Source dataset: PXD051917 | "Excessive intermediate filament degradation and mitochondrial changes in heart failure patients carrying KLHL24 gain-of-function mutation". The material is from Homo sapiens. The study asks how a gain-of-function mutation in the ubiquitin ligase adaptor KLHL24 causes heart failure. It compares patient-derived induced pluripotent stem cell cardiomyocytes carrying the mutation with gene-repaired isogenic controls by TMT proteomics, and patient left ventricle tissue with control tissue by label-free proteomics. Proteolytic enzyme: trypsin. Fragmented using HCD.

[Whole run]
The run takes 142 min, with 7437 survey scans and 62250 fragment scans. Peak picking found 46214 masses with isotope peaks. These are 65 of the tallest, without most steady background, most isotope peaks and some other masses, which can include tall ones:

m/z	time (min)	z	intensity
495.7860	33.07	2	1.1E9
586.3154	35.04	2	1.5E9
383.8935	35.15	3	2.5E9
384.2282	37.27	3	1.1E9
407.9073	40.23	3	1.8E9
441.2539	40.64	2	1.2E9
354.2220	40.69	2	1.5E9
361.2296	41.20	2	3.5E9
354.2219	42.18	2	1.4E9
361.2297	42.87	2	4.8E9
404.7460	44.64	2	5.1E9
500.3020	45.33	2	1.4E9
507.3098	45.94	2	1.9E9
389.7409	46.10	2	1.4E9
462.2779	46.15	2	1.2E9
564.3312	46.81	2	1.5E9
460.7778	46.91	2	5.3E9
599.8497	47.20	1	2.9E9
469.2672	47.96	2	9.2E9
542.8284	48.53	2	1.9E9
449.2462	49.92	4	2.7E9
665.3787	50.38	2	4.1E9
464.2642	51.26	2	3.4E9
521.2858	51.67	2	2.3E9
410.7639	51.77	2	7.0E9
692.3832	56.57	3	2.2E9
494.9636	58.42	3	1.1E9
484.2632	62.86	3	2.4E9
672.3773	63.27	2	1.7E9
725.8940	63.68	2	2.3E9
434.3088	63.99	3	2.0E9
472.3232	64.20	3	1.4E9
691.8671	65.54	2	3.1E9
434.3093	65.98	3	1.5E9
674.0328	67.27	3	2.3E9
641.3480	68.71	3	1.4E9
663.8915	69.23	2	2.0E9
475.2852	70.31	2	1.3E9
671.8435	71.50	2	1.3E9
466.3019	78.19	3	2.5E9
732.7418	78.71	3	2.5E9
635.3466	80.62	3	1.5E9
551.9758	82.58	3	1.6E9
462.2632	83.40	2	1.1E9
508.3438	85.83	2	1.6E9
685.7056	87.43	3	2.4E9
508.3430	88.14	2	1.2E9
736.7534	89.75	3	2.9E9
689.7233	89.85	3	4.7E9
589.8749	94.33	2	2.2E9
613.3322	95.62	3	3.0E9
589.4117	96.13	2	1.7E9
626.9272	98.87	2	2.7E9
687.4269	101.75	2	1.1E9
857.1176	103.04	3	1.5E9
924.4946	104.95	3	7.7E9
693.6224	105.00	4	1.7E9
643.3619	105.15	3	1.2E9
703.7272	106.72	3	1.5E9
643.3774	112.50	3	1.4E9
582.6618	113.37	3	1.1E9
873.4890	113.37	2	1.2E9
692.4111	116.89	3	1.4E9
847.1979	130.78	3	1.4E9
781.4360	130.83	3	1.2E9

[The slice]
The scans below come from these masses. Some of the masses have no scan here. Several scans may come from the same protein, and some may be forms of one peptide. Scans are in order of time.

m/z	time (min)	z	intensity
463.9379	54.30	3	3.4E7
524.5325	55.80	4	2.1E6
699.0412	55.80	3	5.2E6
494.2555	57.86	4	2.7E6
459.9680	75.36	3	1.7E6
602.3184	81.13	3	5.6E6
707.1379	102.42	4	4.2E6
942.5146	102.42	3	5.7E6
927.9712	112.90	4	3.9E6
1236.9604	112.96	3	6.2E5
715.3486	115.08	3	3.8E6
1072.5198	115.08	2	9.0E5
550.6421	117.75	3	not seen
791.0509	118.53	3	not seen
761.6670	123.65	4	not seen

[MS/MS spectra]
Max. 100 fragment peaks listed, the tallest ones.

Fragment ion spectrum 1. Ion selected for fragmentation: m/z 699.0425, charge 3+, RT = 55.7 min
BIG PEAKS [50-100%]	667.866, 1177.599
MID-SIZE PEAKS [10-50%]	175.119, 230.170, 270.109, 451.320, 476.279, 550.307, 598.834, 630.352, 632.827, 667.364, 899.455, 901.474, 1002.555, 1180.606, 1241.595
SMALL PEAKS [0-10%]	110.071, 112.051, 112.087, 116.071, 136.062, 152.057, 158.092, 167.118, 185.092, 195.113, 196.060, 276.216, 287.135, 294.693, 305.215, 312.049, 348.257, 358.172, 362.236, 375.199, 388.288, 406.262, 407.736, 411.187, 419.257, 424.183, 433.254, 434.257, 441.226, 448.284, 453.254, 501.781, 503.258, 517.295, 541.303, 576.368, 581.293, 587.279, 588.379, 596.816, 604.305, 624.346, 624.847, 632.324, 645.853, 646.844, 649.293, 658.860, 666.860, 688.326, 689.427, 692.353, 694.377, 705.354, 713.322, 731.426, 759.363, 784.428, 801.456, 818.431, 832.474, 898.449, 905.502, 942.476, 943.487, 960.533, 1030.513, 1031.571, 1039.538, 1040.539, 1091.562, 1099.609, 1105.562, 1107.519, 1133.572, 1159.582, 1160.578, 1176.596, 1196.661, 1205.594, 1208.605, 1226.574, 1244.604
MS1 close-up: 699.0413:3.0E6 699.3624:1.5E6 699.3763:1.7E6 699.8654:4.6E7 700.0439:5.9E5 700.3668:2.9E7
What each peak is: {"110.07": "imm H", "270.11": "PGD internal", "294.69": "y2++", "305.22": "whole tag", "362.24": "b1", "411.19": "PPSE internal", "419.26": "b2", "424.18": "PGPGD internal", "448.28": "a3", "451.32": "y1", "453.25": "y5++", "476.28": "b3", "501.78": "y6++", "541.30": "y7-H2O++", "550.31": "y7++", "588.38": "y2", "598.83": "y8++", "630.35": "b5", "649.29": "PPSETH internal", "689.43": "y3", "784.43": "b7", "899.46": "b8", "905.50": "y5", "1002.56": "y6", "1099.61": "y7", "1196.66": "y8"}
Sequence: [TMTpro]-GGGPGPGDPPPSETHK[TMTpro]
Match probability: 99%
Source protein: Ras-related protein R-Ras (RRAS, P10301)
Probably co-isolated: [TMTpro]-EM[Oxidation]LTTQAER [z=2] - y1 175.12, y3 375.20, y4 503.26, b2 581.29, y5 604.31, b3 694.38, y6 705.35, y7 818.43

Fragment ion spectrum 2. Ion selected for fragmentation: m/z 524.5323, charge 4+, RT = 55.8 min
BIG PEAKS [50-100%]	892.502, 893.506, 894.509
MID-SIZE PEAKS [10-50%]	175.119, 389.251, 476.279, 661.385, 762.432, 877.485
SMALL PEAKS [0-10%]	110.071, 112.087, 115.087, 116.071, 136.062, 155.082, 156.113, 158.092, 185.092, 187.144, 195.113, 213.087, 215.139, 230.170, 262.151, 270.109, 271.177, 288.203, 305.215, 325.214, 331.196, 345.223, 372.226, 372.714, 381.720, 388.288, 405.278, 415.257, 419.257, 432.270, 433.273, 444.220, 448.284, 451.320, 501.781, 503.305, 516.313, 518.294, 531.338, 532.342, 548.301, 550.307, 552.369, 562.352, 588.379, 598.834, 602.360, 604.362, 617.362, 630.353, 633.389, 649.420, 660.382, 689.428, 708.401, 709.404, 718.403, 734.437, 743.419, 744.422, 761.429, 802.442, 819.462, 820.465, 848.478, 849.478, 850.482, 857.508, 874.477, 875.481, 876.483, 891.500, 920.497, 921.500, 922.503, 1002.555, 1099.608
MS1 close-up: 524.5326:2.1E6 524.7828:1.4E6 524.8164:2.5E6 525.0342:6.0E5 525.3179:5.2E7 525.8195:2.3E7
The same neutral mass as scan 1, at another charge and at about the same time. Recurring here: scan 1's y1, y2, y3, y6, y6++, y7, y7++ and y8++.
What each peak is: {"110.07": "imm H", "305.22": "whole tag", "419.26": "b2", "448.28": "a3", "451.32": "y1", "476.28": "b3", "501.78": "y6++", "550.31": "y7++", "588.38": "y2", "598.83": "y8++", "602.36": "a5", "630.35": "b5", "689.43": "y3", "1002.56": "y6", "1099.61": "y7"}
Sequence: [TMTpro]-GGGPGPGDPPPSETHK[TMTpro]
Match probability: 90%
Source protein: Ras-related protein R-Ras (RRAS, P10301)

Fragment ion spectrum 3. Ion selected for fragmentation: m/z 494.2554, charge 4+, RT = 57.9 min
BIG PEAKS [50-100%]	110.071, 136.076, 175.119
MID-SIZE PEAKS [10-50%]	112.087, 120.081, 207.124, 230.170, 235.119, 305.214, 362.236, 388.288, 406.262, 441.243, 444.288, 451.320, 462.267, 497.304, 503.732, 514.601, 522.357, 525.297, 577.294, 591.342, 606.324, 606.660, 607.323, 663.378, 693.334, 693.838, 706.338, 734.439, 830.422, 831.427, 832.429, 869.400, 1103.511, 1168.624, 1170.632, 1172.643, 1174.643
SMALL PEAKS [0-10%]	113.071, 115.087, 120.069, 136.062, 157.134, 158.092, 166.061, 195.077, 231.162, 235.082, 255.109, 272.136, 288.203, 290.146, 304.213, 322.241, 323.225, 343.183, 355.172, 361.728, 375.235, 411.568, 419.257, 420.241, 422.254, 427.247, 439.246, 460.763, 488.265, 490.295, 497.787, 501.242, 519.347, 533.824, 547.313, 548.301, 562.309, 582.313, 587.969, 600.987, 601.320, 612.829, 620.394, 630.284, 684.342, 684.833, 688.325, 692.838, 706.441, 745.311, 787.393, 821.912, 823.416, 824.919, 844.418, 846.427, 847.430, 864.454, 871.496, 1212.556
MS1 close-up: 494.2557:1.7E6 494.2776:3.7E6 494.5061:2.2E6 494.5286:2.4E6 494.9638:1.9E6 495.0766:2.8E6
What each peak is: {"110.07": "imm H", "112.09": "imm R-NH3", "136.08": "imm Y", "158.09": "y1-NH3", "175.12": "y1", "288.20": "y2", "305.21": "whole tag", "375.24": "y3", "406.26": "b1", "427.25": "b5-H2O++", "462.27": "y4", "503.73": "y8++", "519.35": "b2", "577.29": "y5", "620.39": "b3", "688.33": "y6-H2O", "706.34": "y6", "706.44": "a4", "734.44": "b4", "869.40": "y7", "871.50": "b5", "1103.51": "y9"}
Sequence: [TMTpro]-TLTNHPHYEDSSLR
Match probability: 99%
Source protein: Protein C-mannosyl-transferase DPY19L3 (DPY19L3, Q6ZPD9)

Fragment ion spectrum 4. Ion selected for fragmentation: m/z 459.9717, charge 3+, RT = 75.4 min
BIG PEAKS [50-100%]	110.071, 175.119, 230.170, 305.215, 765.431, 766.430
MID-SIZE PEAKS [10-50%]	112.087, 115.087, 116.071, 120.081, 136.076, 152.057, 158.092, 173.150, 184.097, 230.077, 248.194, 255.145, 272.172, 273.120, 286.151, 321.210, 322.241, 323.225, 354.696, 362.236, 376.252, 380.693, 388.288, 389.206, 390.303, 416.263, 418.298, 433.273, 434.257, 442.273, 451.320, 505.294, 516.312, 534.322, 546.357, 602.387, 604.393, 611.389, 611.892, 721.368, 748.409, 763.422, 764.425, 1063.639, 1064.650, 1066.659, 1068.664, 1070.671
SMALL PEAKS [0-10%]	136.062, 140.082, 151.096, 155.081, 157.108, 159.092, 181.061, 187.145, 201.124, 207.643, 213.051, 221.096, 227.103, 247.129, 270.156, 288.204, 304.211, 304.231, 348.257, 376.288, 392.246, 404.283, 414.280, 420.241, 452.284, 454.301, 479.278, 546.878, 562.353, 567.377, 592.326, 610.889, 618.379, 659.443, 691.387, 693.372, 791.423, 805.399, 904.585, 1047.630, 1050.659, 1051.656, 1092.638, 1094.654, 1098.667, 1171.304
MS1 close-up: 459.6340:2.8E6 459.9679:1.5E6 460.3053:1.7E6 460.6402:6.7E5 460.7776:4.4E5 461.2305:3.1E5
What each peak is: no assignments
Sequence: no confident match

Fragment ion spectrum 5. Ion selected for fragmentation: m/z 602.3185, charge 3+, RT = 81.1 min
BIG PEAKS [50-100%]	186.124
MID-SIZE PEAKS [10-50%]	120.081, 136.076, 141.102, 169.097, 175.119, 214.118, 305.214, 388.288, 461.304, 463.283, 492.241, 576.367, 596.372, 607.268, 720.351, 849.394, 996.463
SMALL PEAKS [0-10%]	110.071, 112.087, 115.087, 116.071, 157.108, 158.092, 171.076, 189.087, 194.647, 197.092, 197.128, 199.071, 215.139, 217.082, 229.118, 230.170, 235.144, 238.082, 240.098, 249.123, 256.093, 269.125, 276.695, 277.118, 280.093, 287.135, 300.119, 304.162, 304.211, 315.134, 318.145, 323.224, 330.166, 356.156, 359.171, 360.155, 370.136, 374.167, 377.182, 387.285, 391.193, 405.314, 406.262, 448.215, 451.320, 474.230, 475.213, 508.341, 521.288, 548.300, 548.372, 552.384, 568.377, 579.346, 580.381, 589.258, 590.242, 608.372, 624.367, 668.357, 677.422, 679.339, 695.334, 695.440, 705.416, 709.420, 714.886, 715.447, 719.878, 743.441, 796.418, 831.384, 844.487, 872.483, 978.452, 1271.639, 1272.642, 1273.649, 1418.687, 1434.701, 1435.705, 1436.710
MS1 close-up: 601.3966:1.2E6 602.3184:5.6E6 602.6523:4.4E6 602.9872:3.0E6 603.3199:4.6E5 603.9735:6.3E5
What each peak is: {"112.09": "imm R-NH3", "120.08": "imm F", "136.08": "imm Y", "157.11": "y1-H2O", "158.09": "y1-NH3", "171.08": "TS-H2O internal", "175.12": "y1", "186.12": "a2", "189.09": "TS internal", "197.09": "b2-NH3", "199.07": "DT-H2O internal", "214.12": "b2", "217.08": "DT internal", "229.12": "LD internal", "249.12": "FE-CO internal", "277.12": "FE internal", "287.14": "y2-NH3", "304.16": "y2", "305.21": "whole tag", "330.17": "LDT internal", "359.17": "b3-H2O", "360.16": "b3-NH3", "374.17": "y3-NH3", "377.18": "b3", "391.19": "y3", "474.23": "y4-H2O", "475.21": "y4-NH3", "492.24": "y4", "552.38": "K[TMTpro]F-CO internal", "568.38": "YK[TMTpro]-CO internal", "580.38": "K[TMTpro]F internal", "589.26": "y5-H2O", "590.24": "y5-NH3", "596.37": "YK[TMTpro] internal", "607.27": "y5", "695.44": "VYK[TMTpro] internal", "709.42": "K[TMTpro]FE internal", "714.89": "y9++", "720.35": "y6", "743.44": "YK[TMTpro]F internal", "796.42": "y10++", "831.38": "y7-H2O", "849.39": "y7", "872.48": "YK[TMTpro]FE internal", "978.45": "y8-H2O", "996.46": "y8"}
Sequence: NVYK[TMTpro]FELDTSER
Match probability: 99%
Source protein: Dolichyl-diphosphooligosaccharide--protein glycosyltransferase subunit 2 (RPN2, P04844)

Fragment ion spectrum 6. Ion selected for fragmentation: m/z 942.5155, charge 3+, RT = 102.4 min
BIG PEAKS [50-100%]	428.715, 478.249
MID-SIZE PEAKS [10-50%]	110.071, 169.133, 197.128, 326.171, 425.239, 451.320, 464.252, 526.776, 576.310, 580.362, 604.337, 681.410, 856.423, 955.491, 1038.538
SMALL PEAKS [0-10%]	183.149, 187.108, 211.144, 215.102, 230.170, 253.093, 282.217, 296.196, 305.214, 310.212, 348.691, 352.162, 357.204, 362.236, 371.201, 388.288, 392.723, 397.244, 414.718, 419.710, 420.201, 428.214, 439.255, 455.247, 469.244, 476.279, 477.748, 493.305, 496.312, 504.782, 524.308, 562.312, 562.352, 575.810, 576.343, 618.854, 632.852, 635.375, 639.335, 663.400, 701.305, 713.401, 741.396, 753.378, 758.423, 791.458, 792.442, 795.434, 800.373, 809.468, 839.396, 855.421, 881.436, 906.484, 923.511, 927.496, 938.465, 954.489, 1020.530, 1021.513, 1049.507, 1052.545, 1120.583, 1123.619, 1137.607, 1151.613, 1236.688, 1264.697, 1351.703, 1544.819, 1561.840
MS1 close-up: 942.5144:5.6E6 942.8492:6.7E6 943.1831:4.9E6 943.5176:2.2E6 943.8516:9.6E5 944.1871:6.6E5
What each peak is: {"110.07": "imm H", "169.13": "VP-CO internal", "183.15": "IP-CO internal", "187.11": "DV-CO internal", "197.13": "VP internal", "211.14": "IP internal", "215.10": "DV internal", "253.09": "HD internal", "296.20": "VPV internal", "305.21": "whole tag", "310.21": "PVI internal", "326.17": "PLD internal", "352.16": "HDV internal", "362.24": "b1", "371.20": "b4++", "419.71": "b5-H2O++", "420.20": "b5-NH3++", "425.24": "PLDV internal", "428.21": "VVDN internal", "428.72": "b5++", "439.26": "IPLD internal", "451.32": "y1", "469.24": "b6-H2O++", "476.28": "b2", "478.25": "b6++", "524.31": "PLDVV internal", "526.78": "b7++", "562.35": "y2-H2O", "576.31": "b8++", "576.34": "a3", "580.36": "y2", "604.34": "b3", "632.85": "b9++", "635.38": "PVIPLD internal", "639.34": "PLDVVD internal", "663.40": "y3-H2O", "681.41": "y3", "713.40": "a4", "741.40": "b4", "791.46": "y4-H2O", "792.44": "y4-NH3", "795.43": "b12++", "809.47": "y4", "839.40": "b5-NH3", "856.42": "b5", "906.48": "y5-NH3", "923.51": "y5", "927.50": "a6", "938.47": "b6-NH3", "955.49": "b6", "1020.53": "y6-H2O", "1021.51": "y6-NH3", "1038.54": "y6", "1052.55": "b7", "1120.58": "y7-NH3", "1123.62": "a8", "1137.61": "y7", "1151.61": "b8", "1264.70": "b9", "1351.70": "y9", "1544.82": "y11-NH3", "1561.84": "y11"}
Sequence: [TMTpro]-GNQHDVPVIPLDVVDNQTEK[TMTpro]
Match probability: 99%
Source protein: Caspase-6 (CASP6, P55212)

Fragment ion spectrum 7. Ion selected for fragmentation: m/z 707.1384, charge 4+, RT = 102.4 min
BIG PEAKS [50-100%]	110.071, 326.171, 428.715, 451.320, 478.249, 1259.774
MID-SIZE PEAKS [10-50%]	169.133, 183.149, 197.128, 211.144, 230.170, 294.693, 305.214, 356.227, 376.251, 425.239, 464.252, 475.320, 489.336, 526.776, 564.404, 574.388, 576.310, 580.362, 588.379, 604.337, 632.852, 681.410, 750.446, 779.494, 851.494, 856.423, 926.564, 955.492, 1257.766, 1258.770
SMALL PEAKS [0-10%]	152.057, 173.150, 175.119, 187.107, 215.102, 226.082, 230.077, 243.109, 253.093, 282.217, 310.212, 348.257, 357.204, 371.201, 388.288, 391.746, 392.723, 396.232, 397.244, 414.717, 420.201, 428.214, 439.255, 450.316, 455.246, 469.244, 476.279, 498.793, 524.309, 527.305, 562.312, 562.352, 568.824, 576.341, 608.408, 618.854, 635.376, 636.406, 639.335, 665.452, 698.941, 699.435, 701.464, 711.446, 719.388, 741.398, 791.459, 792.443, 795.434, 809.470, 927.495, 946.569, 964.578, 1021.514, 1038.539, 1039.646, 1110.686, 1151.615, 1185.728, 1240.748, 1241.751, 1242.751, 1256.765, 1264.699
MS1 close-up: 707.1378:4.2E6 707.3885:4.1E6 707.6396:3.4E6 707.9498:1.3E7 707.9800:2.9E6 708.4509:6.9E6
Same neutral mass as scan 6, in a different charge state and at about the same time. The peaks in common include scan 6's b9, b9++, b12++, y1, y2, y3, y4 and y6.
What each peak is: {"110.07": "imm H", "169.13": "VP-CO internal", "183.15": "IP-CO internal", "187.11": "DV-CO internal", "197.13": "VP internal", "211.14": "IP internal", "215.10": "DV internal", "230.08": "DN internal", "243.11": "NQ internal", "253.09": "HD internal", "305.21": "whole tag", "310.21": "PVI internal", "326.17": "PLD internal", "371.20": "b4++", "396.23": "y4-H2O++", "420.20": "b5-NH3++", "425.24": "PLDV internal", "428.21": "VVDN internal", "428.72": "b5++", "439.26": "IPLD internal", "451.32": "y1", "469.24": "b6-H2O++", "476.28": "b2", "478.25": "b6++", "524.31": "PLDVV internal", "526.78": "b7++", "562.35": "y2-H2O", "576.31": "b8++", "576.34": "a3", "580.36": "y2", "604.34": "b3", "632.85": "b9++", "635.38": "PVIPLD internal", "639.34": "PLDVVD internal", "681.41": "y3", "741.40": "b4", "791.46": "y4-H2O", "792.44": "y4-NH3", "795.43": "b12++", "809.47": "y4", "856.42": "b5", "927.50": "a6", "955.49": "b6", "1021.51": "y6-NH3", "1038.54": "y6", "1151.62": "b8", "1264.70": "b9"}
Sequence: [TMTpro]-GNQHDVPVIPLDVVDNQTEK[TMTpro]
Match probability: 99%
Source protein: Caspase-6 (CASP6, P55212)
Probably co-isolated: [TMTpro]-ALFNTLK[TMTpro] [z=2] - b2 489.34, y2 564.40, b3 636.41, y3 665.45, b4 750.45, y4 779.49, b5 851.49, y5 926.56, b6 964.58, y6 1039.65

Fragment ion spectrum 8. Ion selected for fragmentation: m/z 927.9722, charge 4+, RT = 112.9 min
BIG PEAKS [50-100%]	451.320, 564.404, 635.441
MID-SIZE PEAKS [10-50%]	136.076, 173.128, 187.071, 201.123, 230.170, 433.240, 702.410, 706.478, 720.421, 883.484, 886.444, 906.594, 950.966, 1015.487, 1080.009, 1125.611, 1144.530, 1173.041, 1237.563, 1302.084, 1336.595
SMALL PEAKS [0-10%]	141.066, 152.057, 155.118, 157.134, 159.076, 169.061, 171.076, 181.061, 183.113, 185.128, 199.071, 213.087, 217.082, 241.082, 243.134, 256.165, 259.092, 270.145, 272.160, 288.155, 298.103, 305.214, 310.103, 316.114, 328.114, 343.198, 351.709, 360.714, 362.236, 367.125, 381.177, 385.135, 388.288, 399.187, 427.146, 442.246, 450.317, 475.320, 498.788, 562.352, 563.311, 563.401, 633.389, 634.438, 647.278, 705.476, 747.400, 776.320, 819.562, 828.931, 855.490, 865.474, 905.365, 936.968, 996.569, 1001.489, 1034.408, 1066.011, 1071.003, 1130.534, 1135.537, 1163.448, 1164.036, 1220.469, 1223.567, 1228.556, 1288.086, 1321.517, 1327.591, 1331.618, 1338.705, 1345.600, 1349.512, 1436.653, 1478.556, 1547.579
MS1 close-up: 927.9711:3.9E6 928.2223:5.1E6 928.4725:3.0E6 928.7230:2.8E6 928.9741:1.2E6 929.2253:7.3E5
What each peak is: {"136.08": "imm Y", "141.07": "SA-H2O internal", "157.13": "LA-CO internal", "159.08": "SA internal", "169.06": "EG-H2O internal", "173.13": "LS-CO internal", "183.11": "LS-H2O internal", "185.13": "LA internal", "187.07": "EG internal", "199.07": "ES-H2O internal", "201.12": "LS internal", "213.09": "PD internal", "217.08": "ES internal", "241.08": "EE-H2O internal", "243.13": "LE internal", "256.17": "LAA internal", "259.09": "EE internal", "270.15": "SIS-H2O internal", "272.16": "LSA internal", "288.16": "SIS internal", "298.10": "EEG-H2O internal", "305.21": "whole tag", "316.11": "EEG internal", "343.20": "SLAA internal", "362.24": "b1", "451.32": "y1", "475.32": "b2", "562.35": "b3", "564.40": "y2", "633.39": "b4", "635.44": "y3", "647.28": "PDRYD internal", "702.41": "b5-H2O", "706.48": "y4", "720.42": "b5", "747.40": "b11++", "776.32": "PDRYDE internal", "819.56": "y5", "828.93": "b12++", "855.49": "a6", "865.47": "b6-H2O", "883.48": "b6", "886.44": "b13++", "906.59": "y6", "950.97": "b14++", "996.57": "b7", "1015.49": "b15++", "1071.00": "b16-H2O++", "1080.01": "b16++", "1125.61": "b8", "1144.53": "b17++", "1164.04": "b18-H2O++", "1173.04": "b18++", "1228.56": "b19-H2O++", "1237.56": "b19++", "1302.08": "b20++", "1336.60": "b21-H2O++", "1345.60": "b21++", "1436.65": "b23-H2O++"}
Sequence: [TMTpro]-GLSASYLEPDRYDEEEEGEESISLAAIK[TMTpro]
Match probability: 99%
Source protein: RNA polymerase-associated protein LEO1 (LEO1, Q8WVC0)

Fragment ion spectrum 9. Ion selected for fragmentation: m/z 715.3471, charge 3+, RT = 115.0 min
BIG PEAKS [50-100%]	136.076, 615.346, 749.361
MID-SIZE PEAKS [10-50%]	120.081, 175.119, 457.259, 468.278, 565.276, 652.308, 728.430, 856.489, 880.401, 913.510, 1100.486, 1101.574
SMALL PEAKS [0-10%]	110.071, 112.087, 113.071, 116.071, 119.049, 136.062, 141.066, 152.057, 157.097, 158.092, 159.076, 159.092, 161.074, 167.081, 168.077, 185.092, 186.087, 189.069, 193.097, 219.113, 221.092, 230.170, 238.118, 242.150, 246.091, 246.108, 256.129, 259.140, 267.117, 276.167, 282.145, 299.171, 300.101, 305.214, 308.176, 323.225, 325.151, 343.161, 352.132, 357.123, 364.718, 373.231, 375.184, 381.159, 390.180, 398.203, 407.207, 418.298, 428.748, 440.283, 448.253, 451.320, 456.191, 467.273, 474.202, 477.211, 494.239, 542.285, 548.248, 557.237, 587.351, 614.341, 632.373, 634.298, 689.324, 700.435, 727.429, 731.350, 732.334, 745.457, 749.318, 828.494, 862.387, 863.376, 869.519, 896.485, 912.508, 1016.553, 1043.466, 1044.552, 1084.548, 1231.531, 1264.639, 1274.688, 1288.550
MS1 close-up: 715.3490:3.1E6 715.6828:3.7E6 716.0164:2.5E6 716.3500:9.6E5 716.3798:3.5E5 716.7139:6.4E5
What each peak is: {"112.09": "imm R-NH3", "120.08": "imm F", "136.08": "imm Y", "141.07": "SA-H2O internal", "157.10": "PS-CO internal", "158.09": "y1-NH3", "159.08": "SA internal", "161.07": "GM-CO internal", "167.08": "PS-H2O internal", "175.12": "y1", "185.09": "PS internal", "186.09": "QG internal", "189.07": "GM internal", "193.10": "GY-CO internal", "221.09": "GY internal", "238.12": "PSA-H2O internal", "242.15": "LQ internal", "246.09": "GMG internal", "246.11": "SAS internal", "256.13": "PSA internal", "259.14": "y2-NH3", "276.17": "y2", "299.17": "LQG internal", "305.21": "whole tag", "343.16": "PSAS internal", "352.13": "MGY internal", "375.18": "y7++", "390.18": "y3-NH3", "407.21": "y3", "440.28": "a1", "468.28": "b1", "474.20": "PSASM internal", "477.21": "y4-NH3", "494.24": "y4", "548.25": "y5-NH3", "565.28": "y5", "587.35": "a2", "615.35": "b2", "634.30": "y6-H2O", "652.31": "y6", "700.44": "a3", "728.43": "b3", "731.35": "y7-H2O", "732.33": "y7-NH3", "749.36": "y7", "828.49": "a4", "856.49": "b4", "862.39": "y8-H2O", "863.38": "y8-NH3", "880.40": "y8", "896.49": "b5-NH3", "913.51": "b5", "1016.55": "a6", "1043.47": "y9", "1044.55": "b6", "1084.55": "b7-NH3", "1100.49": "y10", "1101.57": "b7", "1231.53": "y11", "1264.64": "b8", "1288.55": "y12"}
Sequence: [TMTpro]-YFLQGMGYMPSASMTR
Match probability: 99%
Source protein: Isoform 2 of Protein NDRG4 (NDRG4, Q9ULP0-2) (or a close relative)

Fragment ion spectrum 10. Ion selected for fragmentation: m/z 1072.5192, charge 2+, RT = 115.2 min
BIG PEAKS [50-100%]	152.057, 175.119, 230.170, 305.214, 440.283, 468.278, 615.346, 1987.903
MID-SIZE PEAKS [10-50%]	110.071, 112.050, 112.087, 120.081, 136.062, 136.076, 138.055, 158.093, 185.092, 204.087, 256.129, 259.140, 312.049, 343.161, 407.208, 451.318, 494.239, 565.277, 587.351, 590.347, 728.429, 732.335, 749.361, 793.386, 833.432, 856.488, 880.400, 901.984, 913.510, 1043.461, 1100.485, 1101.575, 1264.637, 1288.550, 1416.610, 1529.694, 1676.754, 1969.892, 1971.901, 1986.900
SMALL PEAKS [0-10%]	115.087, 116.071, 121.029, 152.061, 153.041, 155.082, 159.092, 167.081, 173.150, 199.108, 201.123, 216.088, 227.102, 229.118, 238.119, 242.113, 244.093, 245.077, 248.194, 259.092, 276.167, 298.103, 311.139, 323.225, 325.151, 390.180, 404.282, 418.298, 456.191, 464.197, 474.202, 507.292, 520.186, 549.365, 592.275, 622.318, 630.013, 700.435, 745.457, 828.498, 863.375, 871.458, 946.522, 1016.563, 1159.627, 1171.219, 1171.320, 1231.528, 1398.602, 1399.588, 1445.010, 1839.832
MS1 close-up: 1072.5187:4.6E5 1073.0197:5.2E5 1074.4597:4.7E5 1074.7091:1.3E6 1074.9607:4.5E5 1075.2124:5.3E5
Same neutral mass as scan 9, at another charge and at about the same time. The peaks in common include scan 9's y4, y5, y7, y8, y9, y10, y11 and y12.
What each peak is: {"112.09": "imm R-NH3", "120.08": "imm F", "136.08": "imm Y", "158.09": "y1-NH3", "167.08": "PS-H2O internal", "175.12": "y1", "185.09": "PS internal", "238.12": "PSA-H2O internal", "256.13": "PSA internal", "259.14": "y2-NH3", "276.17": "y2", "305.21": "whole tag", "343.16": "PSAS internal", "390.18": "y3-NH3", "407.21": "y3", "440.28": "a1", "468.28": "b1", "474.20": "PSASM internal", "494.24": "y4", "565.28": "y5", "587.35": "a2", "615.35": "b2", "700.44": "a3", "728.43": "b3", "732.34": "y7-NH3", "749.36": "y7", "828.50": "a4", "856.49": "b4", "863.38": "y8-NH3", "880.40": "y8", "913.51": "b5", "1043.46": "y9", "1100.49": "y10", "1101.58": "b7", "1231.53": "y11", "1264.64": "b8", "1288.55": "y12", "1398.60": "y13-H2O", "1399.59": "y13-NH3", "1416.61": "y13", "1529.69": "y14", "1676.75": "y15"}
Sequence: [TMTpro]-YFLQGMGYMPSASMTR
Match probability: 99%
Source protein: Isoform 2 of Protein NDRG4 (NDRG4, Q9ULP0-2) (or a close relative)

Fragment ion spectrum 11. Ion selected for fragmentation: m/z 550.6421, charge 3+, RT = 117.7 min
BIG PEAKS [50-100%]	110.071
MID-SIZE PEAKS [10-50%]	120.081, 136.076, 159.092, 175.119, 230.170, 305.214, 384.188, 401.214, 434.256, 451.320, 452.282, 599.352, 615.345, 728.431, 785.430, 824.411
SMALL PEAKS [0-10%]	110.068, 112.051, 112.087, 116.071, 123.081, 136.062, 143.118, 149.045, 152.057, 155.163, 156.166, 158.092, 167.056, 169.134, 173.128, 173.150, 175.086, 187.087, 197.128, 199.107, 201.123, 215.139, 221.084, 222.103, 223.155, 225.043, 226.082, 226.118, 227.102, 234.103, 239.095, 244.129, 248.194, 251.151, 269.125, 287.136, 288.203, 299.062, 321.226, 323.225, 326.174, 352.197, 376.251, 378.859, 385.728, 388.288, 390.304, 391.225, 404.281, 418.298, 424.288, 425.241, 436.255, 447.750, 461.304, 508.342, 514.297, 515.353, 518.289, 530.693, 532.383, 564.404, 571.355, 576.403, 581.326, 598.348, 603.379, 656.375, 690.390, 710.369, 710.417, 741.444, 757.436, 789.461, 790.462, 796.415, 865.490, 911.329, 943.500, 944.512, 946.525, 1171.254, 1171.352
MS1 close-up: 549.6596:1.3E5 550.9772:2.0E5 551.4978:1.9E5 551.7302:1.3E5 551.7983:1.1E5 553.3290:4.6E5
What each peak is: {"110.07": "imm H", "112.09": "imm R-NH3", "120.08": "imm F", "158.09": "y1-NH3", "159.09": "imm W", "175.12": "y1", "197.13": "LT-H2O internal", "199.11": "PE-CO internal", "215.14": "LT internal", "223.16": "HL-CO internal", "227.10": "PE internal", "251.15": "HL internal", "287.14": "y2-NH3", "305.21": "whole tag", "352.20": "HLT internal", "384.19": "y3-NH3", "401.21": "y3", "424.29": "a1", "452.28": "b1", "514.30": "y4", "518.29": "b5++", "571.36": "a2", "599.35": "b2", "615.35": "y5", "710.42": "y6-H2O", "728.43": "y6", "757.44": "a3", "785.43": "b3", "865.49": "y7"}
Sequence: [TMTpro]-FFWHLTLPER
Match probability: 99%
Source protein: Caspase-6 (CASP6, P55212)

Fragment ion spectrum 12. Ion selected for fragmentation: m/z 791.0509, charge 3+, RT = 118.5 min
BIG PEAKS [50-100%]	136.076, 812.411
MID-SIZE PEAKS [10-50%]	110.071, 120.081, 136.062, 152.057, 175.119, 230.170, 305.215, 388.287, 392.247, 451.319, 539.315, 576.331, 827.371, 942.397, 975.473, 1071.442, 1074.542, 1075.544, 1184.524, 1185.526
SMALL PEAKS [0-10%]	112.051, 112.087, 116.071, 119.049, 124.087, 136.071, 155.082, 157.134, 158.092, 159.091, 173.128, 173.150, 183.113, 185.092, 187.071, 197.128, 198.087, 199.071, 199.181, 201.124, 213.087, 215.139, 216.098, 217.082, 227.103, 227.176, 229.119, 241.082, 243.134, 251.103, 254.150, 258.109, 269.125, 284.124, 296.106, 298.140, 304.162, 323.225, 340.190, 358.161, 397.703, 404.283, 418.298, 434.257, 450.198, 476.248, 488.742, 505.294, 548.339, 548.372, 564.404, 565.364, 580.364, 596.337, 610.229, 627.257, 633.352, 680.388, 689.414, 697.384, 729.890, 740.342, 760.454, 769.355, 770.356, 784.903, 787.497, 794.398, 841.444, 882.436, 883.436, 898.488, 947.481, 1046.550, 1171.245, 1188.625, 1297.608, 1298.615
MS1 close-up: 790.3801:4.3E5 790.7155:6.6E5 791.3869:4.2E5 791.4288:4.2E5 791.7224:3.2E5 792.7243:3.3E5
What each peak is: {"112.09": "imm R-NH3", "120.08": "imm F", "136.08": "imm Y", "158.09": "y1-NH3", "173.13": "SI-CO internal", "175.12": "y1", "183.11": "SI-H2O internal", "199.07": "TD-H2O internal", "199.18": "IL-CO internal", "201.12": "SI internal", "215.14": "LE-CO internal", "217.08": "TD internal", "227.18": "IL internal", "243.13": "LE internal", "304.16": "y2", "305.22": "whole tag", "358.16": "LED internal", "392.25": "b1", "450.20": "y3-NH3", "539.32": "b2", "596.34": "b3", "610.23": "y4-NH3", "627.26": "y4", "697.38": "b4", "740.34": "y5", "794.40": "b5-H2O", "812.41": "b5", "827.37": "y6", "942.40": "y7", "947.48": "a6", "975.47": "b6", "1046.55": "a7", "1071.44": "y8", "1074.54": "b7", "1075.54": "b7 M+1", "1184.52": "y9", "1185.53": "y9 M+1", "1297.61": "y10"}
Sequence: [TMTpro]-SFGTDYVILEDSIC[Carbamidomethyl]YER
Match probability: 99%
Source protein: Protein C-mannosyl-transferase DPY19L3 (DPY19L3, Q6ZPD9)

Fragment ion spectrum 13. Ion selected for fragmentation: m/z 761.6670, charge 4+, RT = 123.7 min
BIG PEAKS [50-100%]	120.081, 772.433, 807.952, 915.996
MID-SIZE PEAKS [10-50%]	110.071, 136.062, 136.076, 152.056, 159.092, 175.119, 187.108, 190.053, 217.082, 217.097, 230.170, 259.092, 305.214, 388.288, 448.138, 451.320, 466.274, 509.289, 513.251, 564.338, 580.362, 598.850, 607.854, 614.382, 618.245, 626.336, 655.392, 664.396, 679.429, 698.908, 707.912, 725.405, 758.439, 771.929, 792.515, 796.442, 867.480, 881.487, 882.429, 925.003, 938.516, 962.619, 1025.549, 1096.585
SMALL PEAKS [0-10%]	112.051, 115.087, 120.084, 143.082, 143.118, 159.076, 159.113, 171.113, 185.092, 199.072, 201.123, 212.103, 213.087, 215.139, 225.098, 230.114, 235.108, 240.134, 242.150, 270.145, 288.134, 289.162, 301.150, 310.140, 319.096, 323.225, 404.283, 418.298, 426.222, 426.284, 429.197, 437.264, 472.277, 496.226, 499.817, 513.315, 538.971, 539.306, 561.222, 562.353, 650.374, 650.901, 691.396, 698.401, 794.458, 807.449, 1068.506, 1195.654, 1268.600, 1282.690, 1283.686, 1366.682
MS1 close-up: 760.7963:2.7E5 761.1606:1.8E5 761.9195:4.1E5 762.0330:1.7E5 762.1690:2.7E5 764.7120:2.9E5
What each peak is: {"110.07": "imm H", "115.09": "AA-CO internal", "120.08": "imm F", "143.08": "AA internal", "143.12": "VA-CO internal", "159.08": "AS internal", "159.11": "SV-CO internal", "171.11": "VA internal", "175.12": "y1", "187.11": "SV internal", "199.07": "ES-H2O internal", "201.12": "SL internal", "212.10": "ASA-H2O internal", "217.08": "ES internal", "217.10": "FS-H2O internal", "225.10": "SH internal", "230.11": "ASA internal", "235.11": "FS internal", "242.15": "AAV internal", "289.16": "y2", "301.15": "ASAA internal", "305.21": "whole tag", "426.22": "y3", "426.28": "b2++", "496.23": "y4-NH3", "499.82": "b3++", "513.25": "y4", "564.34": "b4++", "598.85": "b5-H2O++", "607.85": "b5++", "626.34": "y5", "655.39": "b6-H2O++", "664.40": "b6++", "698.91": "b7-H2O++", "707.91": "b7++", "725.41": "y6", "772.43": "b8++", "796.44": "y7", "807.95": "b9++", "867.48": "y8", "881.49": "b10++", "916.00": "b11-H2O++", "925.00": "b11++", "938.52": "y9", "1025.55": "y10", "1096.59": "y11", "1195.65": "y12", "1282.69": "y13", "1283.69": "y13 M+1"}
Sequence: [TMTpro]-K[TMTpro]NFESLSEAFSVASAAAVLSHNR
Match probability: 99%
Source protein: Dolichyl-diphosphooligosaccharide--protein glycosyltransferase subunit 2 (RPN2, P04844)

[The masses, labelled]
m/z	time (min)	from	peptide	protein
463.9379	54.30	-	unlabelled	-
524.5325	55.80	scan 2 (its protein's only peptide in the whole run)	[TMTpro]-GGGPGPGDPPPSETHK[TMTpro]	RRAS (rests on one peptide)
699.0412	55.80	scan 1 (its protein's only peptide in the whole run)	[TMTpro]-GGGPGPGDPPPSETHK[TMTpro]	RRAS (rests on one peptide)
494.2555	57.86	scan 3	[TMTpro]-TLTNHPHYEDSSLR	DPY19L3
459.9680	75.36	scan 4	unlabelled	-
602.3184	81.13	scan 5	NVYK[TMTpro]FELDTSER	RPN2
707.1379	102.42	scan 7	[TMTpro]-GNQHDVPVIPLDVVDNQTEK[TMTpro]	CASP6
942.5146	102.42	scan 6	[TMTpro]-GNQHDVPVIPLDVVDNQTEK[TMTpro]	CASP6
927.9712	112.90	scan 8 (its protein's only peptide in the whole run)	[TMTpro]-GLSASYLEPDRYDEEEEGEESISLAAIK[TMTpro]	LEO1 (rests on one peptide)
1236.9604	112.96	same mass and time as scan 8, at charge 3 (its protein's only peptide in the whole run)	[TMTpro]-GLSASYLEPDRYDEEEEGEESISLAAIK[TMTpro]	LEO1 (rests on one peptide)
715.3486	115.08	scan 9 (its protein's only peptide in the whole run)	[TMTpro]-YFLQGMGYMPSASMTR	NDRG4 (or a close relative) (rests on one peptide)
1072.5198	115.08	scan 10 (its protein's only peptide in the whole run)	[TMTpro]-YFLQGMGYMPSASMTR	NDRG4 (or a close relative) (rests on one peptide)
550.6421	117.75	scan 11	[TMTpro]-FFWHLTLPER	CASP6
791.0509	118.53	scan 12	[TMTpro]-SFGTDYVILEDSIC[Carbamidomethyl]YER	DPY19L3
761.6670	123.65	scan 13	[TMTpro]-K[TMTpro]NFESLSEAFSVASAAAVLSHNR	RPN2

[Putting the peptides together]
- Scans 3 and 12: 2 peptides of Protein C-mannosyl-transferase DPY19L3 (DPY19L3, Q6ZPD9). These scans cover residues 592-605 and 629-645 of its 716 residues.
- Scans 5 and 13: 2 peptides of Dolichyl-diphosphooligosaccharide--protein glycosyltransferase subunit 2 (RPN2, P04844). These scans cover residues 244-266 and 457-468 of its 631 residues.
- Scans 6, 7 and 11: 2 peptides of Caspase-6 (CASP6, P55212). These scans cover residues 55-64 and 165-184 of its 293 residues.